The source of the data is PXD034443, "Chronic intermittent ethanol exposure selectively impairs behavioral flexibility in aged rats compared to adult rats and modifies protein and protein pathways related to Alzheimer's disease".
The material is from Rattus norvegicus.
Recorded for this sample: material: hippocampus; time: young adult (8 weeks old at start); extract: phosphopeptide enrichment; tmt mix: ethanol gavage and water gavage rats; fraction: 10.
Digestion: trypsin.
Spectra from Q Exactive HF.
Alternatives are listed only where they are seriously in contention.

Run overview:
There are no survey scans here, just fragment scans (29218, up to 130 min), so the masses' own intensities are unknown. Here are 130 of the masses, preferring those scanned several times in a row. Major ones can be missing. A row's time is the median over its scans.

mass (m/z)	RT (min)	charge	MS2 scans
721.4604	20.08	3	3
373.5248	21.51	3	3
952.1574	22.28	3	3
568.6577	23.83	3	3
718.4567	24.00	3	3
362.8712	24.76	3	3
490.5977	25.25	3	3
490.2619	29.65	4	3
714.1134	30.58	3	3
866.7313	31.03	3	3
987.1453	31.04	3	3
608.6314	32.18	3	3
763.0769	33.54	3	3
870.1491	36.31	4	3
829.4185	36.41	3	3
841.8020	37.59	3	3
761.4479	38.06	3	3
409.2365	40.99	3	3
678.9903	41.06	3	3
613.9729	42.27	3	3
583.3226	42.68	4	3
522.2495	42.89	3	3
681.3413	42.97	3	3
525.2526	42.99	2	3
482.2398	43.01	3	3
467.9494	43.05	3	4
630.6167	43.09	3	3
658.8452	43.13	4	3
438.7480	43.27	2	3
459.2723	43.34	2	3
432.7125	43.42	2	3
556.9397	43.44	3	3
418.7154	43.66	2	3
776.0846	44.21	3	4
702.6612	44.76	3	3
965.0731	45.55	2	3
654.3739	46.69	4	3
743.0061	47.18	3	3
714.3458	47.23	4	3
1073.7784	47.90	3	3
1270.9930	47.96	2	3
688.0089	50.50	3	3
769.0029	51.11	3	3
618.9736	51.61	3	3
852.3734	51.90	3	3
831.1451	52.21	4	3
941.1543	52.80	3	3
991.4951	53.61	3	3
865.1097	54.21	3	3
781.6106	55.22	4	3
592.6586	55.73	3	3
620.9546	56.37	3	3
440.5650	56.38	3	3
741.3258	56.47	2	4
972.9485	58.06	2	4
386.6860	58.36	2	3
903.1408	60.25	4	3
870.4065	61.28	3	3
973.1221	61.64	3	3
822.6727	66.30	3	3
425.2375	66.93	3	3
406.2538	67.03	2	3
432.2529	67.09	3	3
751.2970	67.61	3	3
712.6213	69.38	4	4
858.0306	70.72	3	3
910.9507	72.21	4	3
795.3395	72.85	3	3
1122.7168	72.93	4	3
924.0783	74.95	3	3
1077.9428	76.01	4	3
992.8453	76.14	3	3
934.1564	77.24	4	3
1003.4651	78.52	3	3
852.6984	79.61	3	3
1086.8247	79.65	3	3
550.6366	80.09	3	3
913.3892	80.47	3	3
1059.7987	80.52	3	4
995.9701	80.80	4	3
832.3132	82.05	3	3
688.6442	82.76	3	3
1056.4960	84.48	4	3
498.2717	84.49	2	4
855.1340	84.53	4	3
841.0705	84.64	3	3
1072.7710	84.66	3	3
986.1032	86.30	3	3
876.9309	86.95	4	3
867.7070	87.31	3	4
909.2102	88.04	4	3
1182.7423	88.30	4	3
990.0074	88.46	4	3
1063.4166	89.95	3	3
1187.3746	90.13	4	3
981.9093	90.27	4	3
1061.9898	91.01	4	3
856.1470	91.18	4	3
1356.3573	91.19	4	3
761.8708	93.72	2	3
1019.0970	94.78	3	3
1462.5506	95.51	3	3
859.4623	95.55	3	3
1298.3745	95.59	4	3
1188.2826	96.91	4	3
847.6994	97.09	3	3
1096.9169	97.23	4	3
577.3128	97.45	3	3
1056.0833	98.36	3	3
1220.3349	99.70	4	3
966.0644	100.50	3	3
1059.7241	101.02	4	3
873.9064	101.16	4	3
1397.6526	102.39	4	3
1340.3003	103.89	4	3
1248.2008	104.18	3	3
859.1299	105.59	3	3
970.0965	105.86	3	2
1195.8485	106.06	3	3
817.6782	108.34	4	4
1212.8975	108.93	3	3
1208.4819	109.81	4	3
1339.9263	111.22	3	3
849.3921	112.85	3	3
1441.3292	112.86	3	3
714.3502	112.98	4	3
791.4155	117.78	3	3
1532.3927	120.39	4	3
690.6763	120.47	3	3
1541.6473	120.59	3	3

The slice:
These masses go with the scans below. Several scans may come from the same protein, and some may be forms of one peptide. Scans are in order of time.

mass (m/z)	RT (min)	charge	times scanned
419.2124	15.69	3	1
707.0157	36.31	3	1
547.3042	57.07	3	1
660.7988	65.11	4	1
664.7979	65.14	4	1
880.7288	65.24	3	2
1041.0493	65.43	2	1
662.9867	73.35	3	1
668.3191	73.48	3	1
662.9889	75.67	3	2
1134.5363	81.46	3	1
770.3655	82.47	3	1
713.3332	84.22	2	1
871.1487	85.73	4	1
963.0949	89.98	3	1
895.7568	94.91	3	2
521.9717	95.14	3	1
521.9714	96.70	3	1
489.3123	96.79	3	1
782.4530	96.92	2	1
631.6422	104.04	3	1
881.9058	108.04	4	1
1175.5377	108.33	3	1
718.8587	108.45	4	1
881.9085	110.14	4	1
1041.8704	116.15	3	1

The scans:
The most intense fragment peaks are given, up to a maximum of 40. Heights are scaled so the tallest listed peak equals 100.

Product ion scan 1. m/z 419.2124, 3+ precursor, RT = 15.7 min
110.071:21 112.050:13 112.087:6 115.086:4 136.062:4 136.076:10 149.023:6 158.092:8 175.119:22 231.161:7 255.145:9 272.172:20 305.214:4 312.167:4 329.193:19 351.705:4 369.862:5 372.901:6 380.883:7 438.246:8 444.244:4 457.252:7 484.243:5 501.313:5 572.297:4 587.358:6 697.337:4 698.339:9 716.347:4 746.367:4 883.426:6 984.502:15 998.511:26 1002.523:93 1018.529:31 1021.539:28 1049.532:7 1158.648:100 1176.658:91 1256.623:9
Explained peaks: y1 175.12, y2 272.17, y3 329.19, y4 457.25, b1(2+) 231.16, y1-17 158.09, y2-17 255.15, y3-17 312.17, y7-98 697.34, b2-17 501.31, b3-98 587.36, immonium R-17 112.09, whole tag 305.21
Interpretation: (+304.21)-RGS(+79.97)NQGPR
Confidence: 99%

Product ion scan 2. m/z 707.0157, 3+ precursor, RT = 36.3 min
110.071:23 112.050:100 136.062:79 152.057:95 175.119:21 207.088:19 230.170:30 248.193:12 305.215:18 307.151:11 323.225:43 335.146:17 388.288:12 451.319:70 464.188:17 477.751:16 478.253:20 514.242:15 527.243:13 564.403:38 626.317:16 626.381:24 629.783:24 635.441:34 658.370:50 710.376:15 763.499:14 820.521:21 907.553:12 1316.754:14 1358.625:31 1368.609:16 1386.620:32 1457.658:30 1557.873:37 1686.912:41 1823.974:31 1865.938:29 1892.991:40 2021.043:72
Explained peaks: y1 451.32, y2 564.40, y3 635.44, y5 763.50, y6 820.52, y7 907.55, b8-98(2+) 514.24, b11-98(2+) 629.78, b13-98 1386.62, b14-98 1457.66, immonium H 110.07, whole tag 305.22
Interpretation: (+304.21)-AGS(+79.97)HEGSDSSGGAALK(+304.21)
Confidence: 65%
Could also be: (+304.21)-AGSHEGS(+79.97)DSSGGAALK(+304.21) (25%)
Positional isomers that this scan does not fully resolve.

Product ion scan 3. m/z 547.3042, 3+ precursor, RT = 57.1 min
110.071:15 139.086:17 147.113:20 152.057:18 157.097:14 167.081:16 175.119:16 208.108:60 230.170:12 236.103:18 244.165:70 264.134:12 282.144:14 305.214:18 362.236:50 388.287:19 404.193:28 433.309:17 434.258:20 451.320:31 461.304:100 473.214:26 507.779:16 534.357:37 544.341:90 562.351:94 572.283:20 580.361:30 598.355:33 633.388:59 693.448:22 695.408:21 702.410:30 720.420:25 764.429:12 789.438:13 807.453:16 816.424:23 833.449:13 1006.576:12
Explained peaks: y1 175.12, b1 362.24, b3 562.35, b4 633.39, b5 720.42, b6 807.45, y8-17 816.42, b3-18 544.34, b5-18 702.41, b6-18 789.44, a3 534.36, whole tag 305.21
Interpretation: (+304.21)-GSLASSRGSLASSR
Confidence: 60%

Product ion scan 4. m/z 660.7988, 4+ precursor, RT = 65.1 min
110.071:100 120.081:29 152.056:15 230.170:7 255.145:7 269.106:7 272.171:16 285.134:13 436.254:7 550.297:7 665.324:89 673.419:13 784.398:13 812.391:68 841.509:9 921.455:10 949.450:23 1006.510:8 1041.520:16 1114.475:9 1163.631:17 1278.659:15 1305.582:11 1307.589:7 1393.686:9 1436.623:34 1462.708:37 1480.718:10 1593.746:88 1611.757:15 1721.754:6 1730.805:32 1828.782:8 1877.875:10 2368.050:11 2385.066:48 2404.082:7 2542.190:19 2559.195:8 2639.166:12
Explained peaks: y2 272.17, y7 1163.63, y8 1278.66, y9 1393.69, y12 1828.78, b1 436.25, b2 550.30, b3 665.32, b4 812.39, b5 949.45, y2-17 255.15, y10-98 1462.71, y11-98 1593.75, y12-98 1730.81, y13-98 1877.88, a4 784.40, a5 921.46, internal-HM 269.11, internal-FH 285.13, immonium H 110.07, immonium F 120.08
Interpretation: (+304.21)-MNDFHMS(+79.97)DDEEK(+304.21)NSPR
Confidence: 99%

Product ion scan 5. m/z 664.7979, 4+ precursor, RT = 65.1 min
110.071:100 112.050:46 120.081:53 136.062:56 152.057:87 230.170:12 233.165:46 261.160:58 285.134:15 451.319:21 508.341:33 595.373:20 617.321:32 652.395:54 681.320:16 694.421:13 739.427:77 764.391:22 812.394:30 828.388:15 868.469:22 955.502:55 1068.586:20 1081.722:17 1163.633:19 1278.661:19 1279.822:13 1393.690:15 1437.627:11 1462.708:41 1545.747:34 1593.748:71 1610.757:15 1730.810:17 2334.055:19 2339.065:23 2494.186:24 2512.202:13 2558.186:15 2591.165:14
Against scan 4, this peptide measures about 16.00 Da heavier. The peaks in common include that scan's y7, y8 and y9. Moved by the same mass: scan 4's b3 to 681.32, b4 to 828.39.
Explained peaks: y7 1163.63, y8 1278.66, y9 1393.69, b3 681.32, b4 828.39, y10-98 1462.71, y11-98 1593.75, y12-98 1730.81, b3-64 617.32, b4-64 764.39, immonium H 110.07, immonium F 120.08
Interpretation: (+304.21)-M(+15.99)NDFHMS(+79.97)DDEEK(+304.21)NSPR
Confidence: 90%

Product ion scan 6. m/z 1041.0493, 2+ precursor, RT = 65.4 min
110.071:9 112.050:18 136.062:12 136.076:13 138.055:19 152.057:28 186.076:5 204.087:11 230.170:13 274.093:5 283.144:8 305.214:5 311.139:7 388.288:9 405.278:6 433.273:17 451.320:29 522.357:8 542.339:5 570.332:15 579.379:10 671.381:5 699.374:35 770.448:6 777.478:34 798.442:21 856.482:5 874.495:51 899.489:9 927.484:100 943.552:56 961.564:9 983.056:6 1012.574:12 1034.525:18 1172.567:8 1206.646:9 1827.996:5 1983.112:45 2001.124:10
Explained peaks: y1 451.32, y2 579.38, y4 777.48, b1 433.27, b2 570.33, b3 699.37, b4 798.44, b5 927.48, y6-98 943.55, b8-98 1206.65, a1 405.28, a2 542.34, a3 671.38, a4 770.45, a5 899.49, immonium H 110.07, whole tag 305.21
Interpretation: (+304.21)-QHEVEIPS(+79.97)PTQK(+304.21)
Confidence: 99%

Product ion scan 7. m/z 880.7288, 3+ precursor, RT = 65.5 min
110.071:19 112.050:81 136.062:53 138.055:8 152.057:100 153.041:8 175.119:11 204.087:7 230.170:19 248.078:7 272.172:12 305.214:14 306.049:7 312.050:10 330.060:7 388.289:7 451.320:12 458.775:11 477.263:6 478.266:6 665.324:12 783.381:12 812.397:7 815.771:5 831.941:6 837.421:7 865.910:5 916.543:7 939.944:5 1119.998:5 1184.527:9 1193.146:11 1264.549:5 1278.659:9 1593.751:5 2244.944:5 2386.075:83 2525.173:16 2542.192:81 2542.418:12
The same neutral mass as scan 4, at another charge and at about the same time. Recurring here: that scan's b3, b4, y2 and y8.
Explained peaks: y1 175.12, y2 272.17, y8 1278.66, b3 665.32, b4 812.40, y11-98 1593.75, y12-98(2+) 865.91, b8-98 1264.55, immonium H 110.07, whole tag 305.21
Interpretation: (+304.21)-MNDFHMS(+79.97)DDEEK(+304.21)NSPR
Confidence: 85%
Could also be: (+304.21)-MNDFHMSDDEEK(+304.21)NS(+79.97)PR (5%)
Positional isomers that this scan does not fully resolve.

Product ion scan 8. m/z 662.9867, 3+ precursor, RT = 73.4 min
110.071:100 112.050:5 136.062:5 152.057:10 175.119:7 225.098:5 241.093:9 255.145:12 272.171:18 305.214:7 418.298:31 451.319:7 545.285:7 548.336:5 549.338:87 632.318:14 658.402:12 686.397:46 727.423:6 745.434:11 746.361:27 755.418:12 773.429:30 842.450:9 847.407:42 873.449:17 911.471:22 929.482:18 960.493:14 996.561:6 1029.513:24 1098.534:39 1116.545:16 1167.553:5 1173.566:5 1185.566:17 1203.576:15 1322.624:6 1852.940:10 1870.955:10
Explained peaks: y1 175.12, y2 272.17, y4 545.29, y5 632.32, y6 746.36, y7 847.41, y8 960.49, b1 418.30, b2 549.34, b3 686.40, b4 773.43, y2-17 255.15, y9-98 1029.51, y10-98 1116.55, y11-98 1203.58, b4-18 755.42, b5-18 842.45, b6-98 929.48, a3 658.40, a4 745.43, internal-HS 225.10, immonium H 110.07, whole tag 305.21
Interpretation: (+304.21)-LMHSSS(+79.97)LTNSC(+57.02)IPR
Confidence: 90%
Could also be: (+304.21)-LMHSS(+79.97)SLTNSC(+57.02)IPR (5%)
Positional isomers that this scan does not fully resolve.

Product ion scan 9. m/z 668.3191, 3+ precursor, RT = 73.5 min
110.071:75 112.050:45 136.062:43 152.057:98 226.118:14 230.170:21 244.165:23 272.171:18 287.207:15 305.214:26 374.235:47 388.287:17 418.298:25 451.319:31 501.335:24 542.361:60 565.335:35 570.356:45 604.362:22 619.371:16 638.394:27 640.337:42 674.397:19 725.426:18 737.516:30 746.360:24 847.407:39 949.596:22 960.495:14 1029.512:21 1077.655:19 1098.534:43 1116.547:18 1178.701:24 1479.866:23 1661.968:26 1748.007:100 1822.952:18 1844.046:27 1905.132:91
Relative to scan 8, the neutral mass is about 16.00 Da heavier. Recurring here: scan 8's b1, y2, y6, y7 and y8. Shifted by that mass: scan 8's b2 to 565.34.
Explained peaks: y2 272.17, y6 746.36, y7 847.41, y8 960.50, b1 418.30, b2 565.34, y9-98 1029.51, y10-98 1116.55, b2-64 501.34, b3-64 638.39, b4-64 725.43, a3 674.40, immonium H 110.07, whole tag 305.21
Interpretation: (+304.21)-LM(+15.99)HSSS(+79.97)LTNSC(+57.02)IPR
Confidence: 80%
Could also be: (+304.21)-LM(+15.99)HSS(+79.97)SLTNSC(+57.02)IPR (15%)
Positional isomers that this scan does not fully resolve.

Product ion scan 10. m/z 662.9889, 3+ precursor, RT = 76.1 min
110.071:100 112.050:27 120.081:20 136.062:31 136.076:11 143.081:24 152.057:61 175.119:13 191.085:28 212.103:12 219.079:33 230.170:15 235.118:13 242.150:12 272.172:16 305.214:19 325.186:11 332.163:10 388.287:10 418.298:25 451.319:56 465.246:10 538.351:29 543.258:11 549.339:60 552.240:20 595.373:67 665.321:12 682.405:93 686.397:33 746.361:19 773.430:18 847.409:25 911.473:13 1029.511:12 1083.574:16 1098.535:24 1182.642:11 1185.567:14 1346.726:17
Same precursor as scan 8, but 3 min later. The peaks in common include that scan's b1, b2, b3, b4, y1, y2, y6 and y7.
Explained peaks: y1 175.12, y2 272.17, y6 746.36, y7 847.41, b1 418.30, b2 549.34, b3 686.40, b4 773.43, y9-98 1029.51, b6-98(2+) 465.25, immonium H 110.07, whole tag 305.21
Interpretation: (+304.21)-LMHSSS(+79.97)LTNSC(+57.02)IPR
Confidence: 75%
Could also be: (+304.21)-LMHSS(+79.97)SLTNSC(+57.02)IPR (20%)
Positional isomers that this scan does not fully resolve.

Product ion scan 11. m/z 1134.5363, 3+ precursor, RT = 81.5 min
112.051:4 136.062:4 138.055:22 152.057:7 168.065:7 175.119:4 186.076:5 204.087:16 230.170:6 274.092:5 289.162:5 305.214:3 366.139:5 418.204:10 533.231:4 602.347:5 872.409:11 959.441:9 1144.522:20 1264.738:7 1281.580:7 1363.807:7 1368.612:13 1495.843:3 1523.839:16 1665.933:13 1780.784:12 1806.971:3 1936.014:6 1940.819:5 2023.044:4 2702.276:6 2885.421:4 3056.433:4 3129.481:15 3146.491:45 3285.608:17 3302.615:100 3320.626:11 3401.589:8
Explained peaks: y1 175.12, y2 289.16, y3 418.20, y4 533.23, y7 872.41, y8 959.44, y10 1144.52, y11 1281.58, y12 1368.61, y15 1780.78, y16 1940.82, y20 2702.28, b3-98 602.35, b6-98 1264.74, b7-98 1363.81, b8-98 1523.84, b10-98 1806.97, b11-98 1936.01, b12-98 2023.04, b22-98 3129.48, precursor 3401.59, whole tag 305.21
Interpretation: (+304.21)-S(+79.97)IDK(+304.21)TEVC(+57.02)PWESHGQSPLEDENR
Confidence: 98%

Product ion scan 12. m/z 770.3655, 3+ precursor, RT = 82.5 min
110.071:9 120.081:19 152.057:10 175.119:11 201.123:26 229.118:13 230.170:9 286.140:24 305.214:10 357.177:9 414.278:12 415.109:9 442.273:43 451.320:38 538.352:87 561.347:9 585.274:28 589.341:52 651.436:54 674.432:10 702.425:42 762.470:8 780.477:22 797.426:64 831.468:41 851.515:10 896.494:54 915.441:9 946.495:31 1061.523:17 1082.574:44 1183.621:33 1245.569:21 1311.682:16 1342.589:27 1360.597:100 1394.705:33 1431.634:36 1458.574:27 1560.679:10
Explained peaks: y1 451.32, y2 538.35, y3 651.44, y4 780.48, y5 851.52, b1 442.27, b2 589.34, b3 702.43, b4 831.47, b5 946.50, b6 1061.52, b9 1458.57, y4-18 762.47, b8-98 1245.57, b9-98 1360.60, b10-98 1431.63, b11-98 1560.68, a1 414.28, a2 561.35, a3 674.43, internal-LS 201.12, immonium H 110.07, immonium F 120.08, whole tag 305.21
Interpretation: (+304.21)-HFLEDN(+0.98)S(+79.97)DDAELSK(+304.21)
Confidence: 90%

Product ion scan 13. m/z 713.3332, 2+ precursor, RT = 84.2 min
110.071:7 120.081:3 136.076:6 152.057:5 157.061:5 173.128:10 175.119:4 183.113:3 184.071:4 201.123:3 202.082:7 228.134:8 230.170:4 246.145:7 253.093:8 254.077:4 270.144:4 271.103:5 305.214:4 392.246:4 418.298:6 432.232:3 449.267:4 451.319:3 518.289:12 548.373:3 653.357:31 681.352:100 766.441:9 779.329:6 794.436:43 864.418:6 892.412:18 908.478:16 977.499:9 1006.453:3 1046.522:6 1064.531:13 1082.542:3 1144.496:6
Explained peaks: y2 246.15, b1 392.25, b2 449.27, b4 779.33, b5 892.41, b6 1006.45, y2-18 228.13, b3-98 518.29, b4-98 681.35, b5-98 794.44, b6-98 908.48, b8-98 1082.54, a5 864.42, internal-SI-28 173.13, internal-SI-18 183.11, internal-NS-18 184.07, internal-SI 201.12, internal-NS 202.08, immonium Y 136.08, whole tag 305.21
Interpretation: (+304.21)-SGS(+79.97)YLNSSIN
Confidence: 99%

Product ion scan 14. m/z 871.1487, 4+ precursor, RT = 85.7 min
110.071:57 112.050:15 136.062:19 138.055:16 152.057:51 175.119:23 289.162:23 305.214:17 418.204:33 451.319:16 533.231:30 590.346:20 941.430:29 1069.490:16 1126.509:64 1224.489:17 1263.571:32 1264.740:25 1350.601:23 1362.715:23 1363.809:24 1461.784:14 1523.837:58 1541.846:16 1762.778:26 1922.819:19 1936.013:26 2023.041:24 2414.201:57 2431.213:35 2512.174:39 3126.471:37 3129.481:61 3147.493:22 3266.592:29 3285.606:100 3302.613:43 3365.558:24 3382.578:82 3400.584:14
Relative to scan 11, this peptide measures about 79.98 Da heavier. The peaks in common include scan 11's y1, y2, y3 and y4. Shifted by that mass: that scan's y10 to 1224.49.
Explained peaks: y1 175.12, y2 289.16, y3 418.20, y4 533.23, y10 1224.49, b6 1362.72, b7 1461.78, y8-98 941.43, y9-98 1069.49, y10-98 1126.51, y11-98 1263.57, y12-98 1350.60, y15-98 1762.78, y16-98 1922.82, b6-98 1264.74, b7-98 1363.81, b8-98 1523.84, b11-98 1936.01, b12-98 2023.04, b16-98 2512.17, immonium H 110.07, whole tag 305.21
Interpretation: (+304.21)-S(+79.97)IDK(+304.21)TEVC(+57.02)PWESHGQS(+79.97)PLEDENR
Confidence: 95%

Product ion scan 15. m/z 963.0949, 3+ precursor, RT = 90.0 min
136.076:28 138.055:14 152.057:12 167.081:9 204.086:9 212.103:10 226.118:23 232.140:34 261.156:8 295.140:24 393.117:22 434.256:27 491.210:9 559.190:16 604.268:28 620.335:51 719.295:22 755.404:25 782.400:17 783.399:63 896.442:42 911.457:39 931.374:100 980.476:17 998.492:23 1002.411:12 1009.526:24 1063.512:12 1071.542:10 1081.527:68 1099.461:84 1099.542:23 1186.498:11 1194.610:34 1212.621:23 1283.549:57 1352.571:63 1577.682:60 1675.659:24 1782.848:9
Explained peaks: y2 232.14, y5 604.27, y6 719.30, y8 931.37, y9 1002.41, y10 1099.46, y11 1186.50, y12 1283.55, y15 1675.66, b1 434.26, b2 620.34, b3 783.40, b4 911.46, b5 998.49, b6 1099.54, b7 1212.62, y13-98 1352.57, y15-98 1577.68, b5-18 980.48, b6-18 1081.53, b7-18 1194.61, a3 755.40, a6 1071.54, internal-PQ 226.12, internal-PQS(+79.97) 393.12, immonium Y 136.08
Interpretation: (+304.21)-EWYQSTIPQS(+79.97)PSPAPDDQEDGR
Confidence: 99%

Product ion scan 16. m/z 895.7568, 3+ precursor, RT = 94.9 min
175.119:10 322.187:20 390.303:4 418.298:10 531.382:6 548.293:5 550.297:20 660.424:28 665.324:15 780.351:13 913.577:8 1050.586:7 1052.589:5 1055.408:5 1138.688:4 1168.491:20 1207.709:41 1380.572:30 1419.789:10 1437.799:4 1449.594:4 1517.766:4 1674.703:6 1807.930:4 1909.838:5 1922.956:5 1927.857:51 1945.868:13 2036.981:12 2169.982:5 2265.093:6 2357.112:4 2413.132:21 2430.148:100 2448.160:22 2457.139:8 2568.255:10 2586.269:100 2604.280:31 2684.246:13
Explained peaks: y1 175.12, y2 322.19, y4 550.30, y5 665.32, y6 780.35, y8 1055.41, y9 1168.49, y11 1380.57, b1 418.30, b2 531.38, b3 660.42, b5 913.58, b7 1138.69, b10 1517.77, y12-98 1449.59, y14-98 1674.70, y16-98 1927.86, y18-98 2169.98, b8-98 1207.71, b10-98 1419.79, b13-98 1807.93, b14-98 1922.96, a1 390.30
Interpretation: (+304.21)-ILEPRPQS(+79.97)PDLC(+57.02)DDDVEFR
Confidence: 99%

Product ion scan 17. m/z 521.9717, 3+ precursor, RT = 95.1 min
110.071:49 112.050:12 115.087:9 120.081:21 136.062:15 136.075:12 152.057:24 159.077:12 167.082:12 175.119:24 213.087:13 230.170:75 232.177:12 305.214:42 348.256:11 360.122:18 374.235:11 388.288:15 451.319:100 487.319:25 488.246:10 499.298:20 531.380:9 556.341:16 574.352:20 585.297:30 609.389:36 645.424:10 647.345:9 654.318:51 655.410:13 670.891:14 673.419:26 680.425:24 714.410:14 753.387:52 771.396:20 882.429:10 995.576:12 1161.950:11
Explained peaks: y1 451.32, y3 609.39, y4 680.43, b2 585.30, b4 771.40, b2-98 487.32, b3-98 574.35, b3-18 654.32, b4-98 673.42, b4-18 753.39, internal-AS 159.08, whole tag 305.21
Interpretation: (+304.21)-S(+79.97)LSVIASAK(+304.21)
Confidence: 99%

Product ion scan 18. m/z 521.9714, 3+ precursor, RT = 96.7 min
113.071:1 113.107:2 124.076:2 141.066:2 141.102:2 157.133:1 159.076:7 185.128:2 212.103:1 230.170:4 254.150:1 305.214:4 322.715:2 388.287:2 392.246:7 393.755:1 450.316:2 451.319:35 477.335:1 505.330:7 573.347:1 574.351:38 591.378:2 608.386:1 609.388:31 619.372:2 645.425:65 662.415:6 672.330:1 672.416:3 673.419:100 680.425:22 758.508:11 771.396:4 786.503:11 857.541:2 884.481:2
The same precursor as scan 17, but 2 min later. A modification may sit on another residue here, which would move the fragments between the two sites. Recurring here: that scan's b4, y1, y3 and y4.
Explained peaks: y1 451.32, y3 609.39, y4 680.43, b1 392.25, b2 505.33, b3 672.33, b4 771.40, b5 884.48, y3-18 591.38, y4-18 662.42, b3-98 574.35, b4-98 673.42, b5-98 786.50, b6-98 857.54, a2 477.34, internal-AS-18 141.07, internal-IA-28 157.13, internal-AS 159.08, internal-IA 185.13, whole tag 305.21
Interpretation: (+304.21)-SLS(+79.97)VIASAK(+304.21)
Confidence: 99%

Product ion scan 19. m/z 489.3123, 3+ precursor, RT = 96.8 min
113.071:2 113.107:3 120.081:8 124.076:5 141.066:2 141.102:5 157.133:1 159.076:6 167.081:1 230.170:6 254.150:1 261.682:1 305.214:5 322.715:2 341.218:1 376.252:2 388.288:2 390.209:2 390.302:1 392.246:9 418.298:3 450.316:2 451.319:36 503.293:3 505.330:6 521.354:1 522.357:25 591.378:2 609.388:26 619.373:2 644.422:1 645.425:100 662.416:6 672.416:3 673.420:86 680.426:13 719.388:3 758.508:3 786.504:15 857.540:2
Against scan 18, this peptide measures about 97.98 Da lighter. Recurring here: scan 18's b1, b2, y1, y3 and y4. Shifted by that mass: scan 18's b4 to 673.42, b5 to 786.50.
Explained peaks: y1 451.32, y2 522.36, y2(2+) 261.68, y3 609.39, y4 680.43, b1 392.25, b2 505.33, b4 673.42, b5 786.50, b6 857.54, y3-18 591.38, y4-18 662.42, a4 645.43, a5 758.51, internal-AS-18 141.07, internal-AS 159.08, whole tag 305.21
Interpretation: (+304.21)-SLS(-18.01)VIASAK(+304.21)
Confidence: 85%

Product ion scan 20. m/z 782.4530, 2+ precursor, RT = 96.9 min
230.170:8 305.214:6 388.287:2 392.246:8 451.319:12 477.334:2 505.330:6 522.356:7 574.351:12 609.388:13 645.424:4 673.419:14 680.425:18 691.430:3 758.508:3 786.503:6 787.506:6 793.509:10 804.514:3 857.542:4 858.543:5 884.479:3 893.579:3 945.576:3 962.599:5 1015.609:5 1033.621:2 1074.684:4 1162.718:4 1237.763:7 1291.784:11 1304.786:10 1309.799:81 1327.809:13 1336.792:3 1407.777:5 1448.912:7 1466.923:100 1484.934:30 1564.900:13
Same neutral mass as scan 18, at another charge and at about the same time. Shared peaks include that scan's b1, b2, b5, y1, y3 and y4.
Explained peaks: y1 451.32, y2 522.36, y3 609.39, y4 680.43, y5 793.51, b1 392.25, b2 505.33, b5 884.48, y8-98 1074.68, b3-98 574.35, b4-98 673.42, b5-98 786.50, b6-98 857.54, b8-98 1015.61, a2 477.33, whole tag 305.21
Interpretation: (+304.21)-SLS(+79.97)VIASAK(+304.21)
Confidence: 99%

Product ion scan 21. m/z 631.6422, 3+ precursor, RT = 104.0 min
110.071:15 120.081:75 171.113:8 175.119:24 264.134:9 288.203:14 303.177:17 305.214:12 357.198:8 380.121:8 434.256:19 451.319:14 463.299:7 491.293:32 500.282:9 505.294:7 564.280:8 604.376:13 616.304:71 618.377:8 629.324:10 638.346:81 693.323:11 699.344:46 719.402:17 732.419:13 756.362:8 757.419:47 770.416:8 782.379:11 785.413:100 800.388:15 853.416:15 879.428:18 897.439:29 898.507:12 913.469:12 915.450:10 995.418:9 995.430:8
Explained peaks: y1 175.12, y2 303.18, y5 616.30, y8 995.42, b1 434.26, b3 638.35, b4 785.41, b5 898.51, y6-98 699.34, y7-98 800.39, y8-98 897.44, a4 757.42, internal-PTT(+79.97) 380.12, immonium F 120.08, whole tag 305.21
Interpretation: (+304.21)-EFGFLPTT(+79.97)PSEQR
Confidence: 95%

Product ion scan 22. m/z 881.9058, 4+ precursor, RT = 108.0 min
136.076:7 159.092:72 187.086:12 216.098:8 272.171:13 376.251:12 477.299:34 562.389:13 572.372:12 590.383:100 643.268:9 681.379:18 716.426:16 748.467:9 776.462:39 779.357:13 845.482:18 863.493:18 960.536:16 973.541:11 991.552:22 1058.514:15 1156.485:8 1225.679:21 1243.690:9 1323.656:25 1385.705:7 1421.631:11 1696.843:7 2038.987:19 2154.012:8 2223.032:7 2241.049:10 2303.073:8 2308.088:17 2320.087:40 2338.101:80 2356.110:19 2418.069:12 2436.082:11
Explained peaks: y2 272.17, y6 779.36, y9 1156.49, y12 1421.63, b1 376.25, b2 477.30, b3 590.38, b4 776.46, b5 863.49, b6 991.55, y6-98 681.38, y9-98 1058.51, y12-98 1323.66, y21-98 2436.08, b3-18 572.37, b5-18 845.48, b6-18 973.54, a3 562.39, a4 748.47, internal-SQ 216.10, internal-PSDSQQ 643.27, immonium Y 136.08, immonium W 159.09
Interpretation: (+304.21)-ATLWSQPSDSQQYFC(+57.02)PPAPLS(+79.97)PS(+79.97)SRPR
Confidence: 45%
Could also be: (+304.21)-ATLWSQPSDSQQYFC(+57.02)PPAPLS(+79.97)PSS(+79.97)RPR (45%)
Positional isomers that this scan does not fully resolve.

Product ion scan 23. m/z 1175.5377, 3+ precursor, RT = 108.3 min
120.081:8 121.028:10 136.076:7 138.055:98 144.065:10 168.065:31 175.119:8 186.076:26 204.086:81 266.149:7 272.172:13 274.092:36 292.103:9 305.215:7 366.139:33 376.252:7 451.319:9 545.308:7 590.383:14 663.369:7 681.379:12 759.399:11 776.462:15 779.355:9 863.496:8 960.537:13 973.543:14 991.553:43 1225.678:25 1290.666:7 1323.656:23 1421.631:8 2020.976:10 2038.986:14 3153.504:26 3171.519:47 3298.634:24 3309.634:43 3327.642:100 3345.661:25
Explained peaks: y1 175.12, y2 272.17, y6 779.36, y12 1421.63, b1 376.25, b3 590.38, b4 776.46, b5 863.50, b6 991.55, b9 1290.67, y6-98 681.38, y12-98 1323.66, b6-18 973.54, internal-PPA 266.15, immonium F 120.08, immonium Y 136.08, whole tag 305.22
Interpretation: (+304.21)-ATLWSQPSDSQQYFC(+57.02)PPAPLS(+79.97)PSS(+79.97)RPR
Confidence: 50%
Could also be: (+304.21)-ATLWSQPSDSQQYFC(+57.02)PPAPLS(+79.97)PS(+79.97)SRPR (40%)
Positional isomers that this scan does not fully resolve.

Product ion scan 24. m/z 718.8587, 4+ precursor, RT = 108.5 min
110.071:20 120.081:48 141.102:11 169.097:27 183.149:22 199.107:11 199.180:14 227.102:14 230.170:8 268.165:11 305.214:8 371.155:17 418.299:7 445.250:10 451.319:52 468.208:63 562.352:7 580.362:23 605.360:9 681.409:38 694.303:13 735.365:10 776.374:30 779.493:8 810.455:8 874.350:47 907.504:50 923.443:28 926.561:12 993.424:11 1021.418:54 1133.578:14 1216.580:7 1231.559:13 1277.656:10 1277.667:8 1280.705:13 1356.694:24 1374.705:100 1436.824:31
Explained peaks: y1 451.32, y2 580.36, y3 681.41, y4 810.46, y5 907.50, y9 1277.66, y10 1374.71, b5 874.35, b6 1021.42, b8 1231.56, y2-18 562.35, y5-18(2+) 445.25, y10-18 1356.69, b5-98 776.37, b6-98 923.44, b8-98 1133.58, a6 993.42, internal-PA-28 141.10, internal-PA 169.10, internal-PE-28 199.11, internal-PE 227.10, internal-PAV 268.17, internal-PGTD 371.16, internal-PPGTD 468.21, immonium F 120.08, whole tag 305.21
Interpretation: (+304.21)-ES(+79.97)GTDFPIPAVPPGTDPETEK(+304.21)
Confidence: 80%
Could also be: (+304.21)-ESGT(+79.97)DFPIPAVPPGTDPETEK(+304.21) (20%)
Positional isomers that this scan does not fully resolve.

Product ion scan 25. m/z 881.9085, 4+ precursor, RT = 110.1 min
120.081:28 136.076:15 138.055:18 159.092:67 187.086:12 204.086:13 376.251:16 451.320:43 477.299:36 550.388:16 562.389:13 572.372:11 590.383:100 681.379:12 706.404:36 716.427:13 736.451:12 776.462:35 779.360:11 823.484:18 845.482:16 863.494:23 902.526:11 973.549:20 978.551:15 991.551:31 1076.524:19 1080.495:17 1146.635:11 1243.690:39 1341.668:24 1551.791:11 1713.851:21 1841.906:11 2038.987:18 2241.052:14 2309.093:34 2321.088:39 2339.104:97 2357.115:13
Explained peaks: y6 779.36, y9 1076.52, y12 1341.67, b1 376.25, b2 477.30, b3 590.38, b4 776.46, b5 863.49, b6 991.55, y6-98 681.38, y9-98 978.55, y11-98 1146.64, y12-98 1243.69, y15-98 1713.85, y16-98 1841.91, b3-18 572.37, b5-18 845.48, b6-18 973.55, a3 562.39, immonium F 120.08, immonium Y 136.08, immonium W 159.09
Interpretation: (+304.21)-ATLWSQPS(+79.97)DSQQYFC(+57.02)PPAPLSPSS(+79.97)RPR
Confidence: 25%
Could also be: (+304.21)-ATLWSQPS(+79.97)DSQQYFC(+57.02)PPAPLSPS(+79.97)SRPR (25%); (+304.21)-ATLWSQPSDS(+79.97)QQYFC(+57.02)PPAPLSPSS(+79.97)RPR (20%); (+304.21)-ATLWSQPSDS(+79.97)QQYFC(+57.02)PPAPLSPS(+79.97)SRPR (20%)
Positional isomers that this scan does not fully resolve.

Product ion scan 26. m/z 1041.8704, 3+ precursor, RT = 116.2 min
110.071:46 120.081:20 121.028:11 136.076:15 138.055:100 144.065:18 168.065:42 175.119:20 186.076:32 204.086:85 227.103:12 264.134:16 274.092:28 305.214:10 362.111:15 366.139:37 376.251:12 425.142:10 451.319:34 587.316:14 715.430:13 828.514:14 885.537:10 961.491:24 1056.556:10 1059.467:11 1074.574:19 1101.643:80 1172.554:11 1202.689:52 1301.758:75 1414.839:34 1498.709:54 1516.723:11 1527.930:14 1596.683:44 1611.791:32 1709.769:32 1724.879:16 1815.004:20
Explained peaks: y1 175.12, y10 1101.64, y11 1202.69, y12 1301.76, y13 1414.84, y14 1527.93, y17 1815.00, b7 1059.47, b8 1172.55, b12 1596.68, b13 1709.77, b7-98 961.49, b8-98 1074.57, b12-98 1498.71, b13-98 1611.79, b14-98 1724.88, internal-HGDD 425.14, immonium H 110.07, immonium F 120.08, whole tag 305.21
Interpretation: (+304.21)-NS(+79.97)SIASDIHGDDLIVTPFAQVLASLR
Confidence: 40%
Could also be: (+304.21)-NSS(+79.97)IASDIHGDDLIVTPFAQVLASLR (40%); (+304.21)-NSSIAS(+79.97)DIHGDDLIVTPFAQVLASLR (5%)
Positional isomers that this scan does not fully resolve.

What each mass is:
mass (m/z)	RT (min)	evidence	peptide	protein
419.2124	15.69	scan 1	(+304.21)-RGS(+79.97)NQGPR	Gpr158
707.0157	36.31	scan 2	(+304.21)-AGS(+79.97)HEGSDSSGGAALK(+304.21) (site uncertain)	Pde4d
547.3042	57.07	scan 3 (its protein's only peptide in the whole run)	(+304.21)-GSLASSRGSLASSR (uncertain)	Wwc3, if the peptide is right (rests on one peptide)
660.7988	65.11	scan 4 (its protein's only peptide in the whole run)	(+304.21)-MNDFHMS(+79.97)DDEEK(+304.21)NSPR	Map9 (rests on one peptide)
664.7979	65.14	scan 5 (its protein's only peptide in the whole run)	(+304.21)-M(+15.99)NDFHMS(+79.97)DDEEK(+304.21)NSPR	Map9 (rests on one peptide)
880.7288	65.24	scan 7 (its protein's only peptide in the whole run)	(+304.21)-MNDFHMS(+79.97)DDEEK(+304.21)NSPR (site uncertain)	Map9 (rests on one peptide)
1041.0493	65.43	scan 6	(+304.21)-QHEVEIPS(+79.97)PTQK(+304.21)	Pde4d
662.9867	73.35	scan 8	(+304.21)-LMHSSS(+79.97)LTNSC(+57.02)IPR (site uncertain)	Pde4d
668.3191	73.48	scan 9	(+304.21)-LM(+15.99)HSSS(+79.97)LTNSC(+57.02)IPR (site uncertain)	Pde4d
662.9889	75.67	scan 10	(+304.21)-LMHSSS(+79.97)LTNSC(+57.02)IPR (site uncertain)	Pde4d
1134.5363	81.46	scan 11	(+304.21)-S(+79.97)IDK(+304.21)TEVC(+57.02)PWESHGQSPLEDENR	Gpr158
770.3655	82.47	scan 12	(+304.21)-HFLEDN(+0.98)S(+79.97)DDAELSK(+304.21)	Septin4
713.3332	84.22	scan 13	(+304.21)-SGS(+79.97)YLNSSIN	Gpr158
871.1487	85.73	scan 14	(+304.21)-S(+79.97)IDK(+304.21)TEVC(+57.02)PWESHGQS(+79.97)PLEDENR	Gpr158
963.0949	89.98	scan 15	(+304.21)-EWYQSTIPQS(+79.97)PSPAPDDQEDGR	Pde4d
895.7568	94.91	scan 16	(+304.21)-ILEPRPQS(+79.97)PDLC(+57.02)DDDVEFR	Septin4
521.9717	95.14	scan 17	(+304.21)-S(+79.97)LSVIASAK(+304.21)	Gpr158
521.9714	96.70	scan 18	(+304.21)-SLS(+79.97)VIASAK(+304.21)	Gpr158
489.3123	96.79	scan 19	(+304.21)-SLS(-18.01)VIASAK(+304.21)	Gpr158
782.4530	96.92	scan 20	(+304.21)-SLS(+79.97)VIASAK(+304.21)	Gpr158
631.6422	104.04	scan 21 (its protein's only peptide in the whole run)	(+304.21)-EFGFLPTT(+79.97)PSEQR	Stx7 (rests on one peptide)
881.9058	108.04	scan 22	(+304.21)-ATLWSQPSDSQQYFC(+57.02)PPAPLS(+79.97)PS(+79.97)SRPR (site uncertain)	Septin4
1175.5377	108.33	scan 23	(+304.21)-ATLWSQPSDSQQYFC(+57.02)PPAPLS(+79.97)PSS(+79.97)RPR (site uncertain)	Septin4
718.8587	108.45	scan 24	(+304.21)-ES(+79.97)GTDFPIPAVPPGTDPETEK(+304.21) (site uncertain)	Septin4
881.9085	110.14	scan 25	(+304.21)-ATLWSQPS(+79.97)DSQQYFC(+57.02)PPAPLSPSS(+79.97)RPR (site uncertain)	Septin4
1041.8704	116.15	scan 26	(+304.21)-NS(+79.97)SIASDIHGDDLIVTPFAQVLASLR (site uncertain)	Pde4d

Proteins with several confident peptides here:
- Scans 1, 11, 13, 14, 17, 18, 19 and 20: 4 peptides of Metabotropic glycine receptor (Gpr158, D4A6L0). These scans cover residues 237-244, 692-701, 902-910 and 1061-1083 of its 1202 residues.
- Scans 2, 6, 8, 9, 10, 15 and 26: 5 peptides of 3',5'-cyclic-AMP phosphodiesterase 4D (Pde4d, P14270). These scans cover residues 12-27, 204-229, 336-347, 365-378 and 701-722 of its 803 residues.
- Scans 12, 16, 22, 23, 24 and 25: 4 peptides of Septin-4 (Septin4, A0A096MJN4). These scans cover residues 4-17, 42-87 and 412-432 of its 459 residues.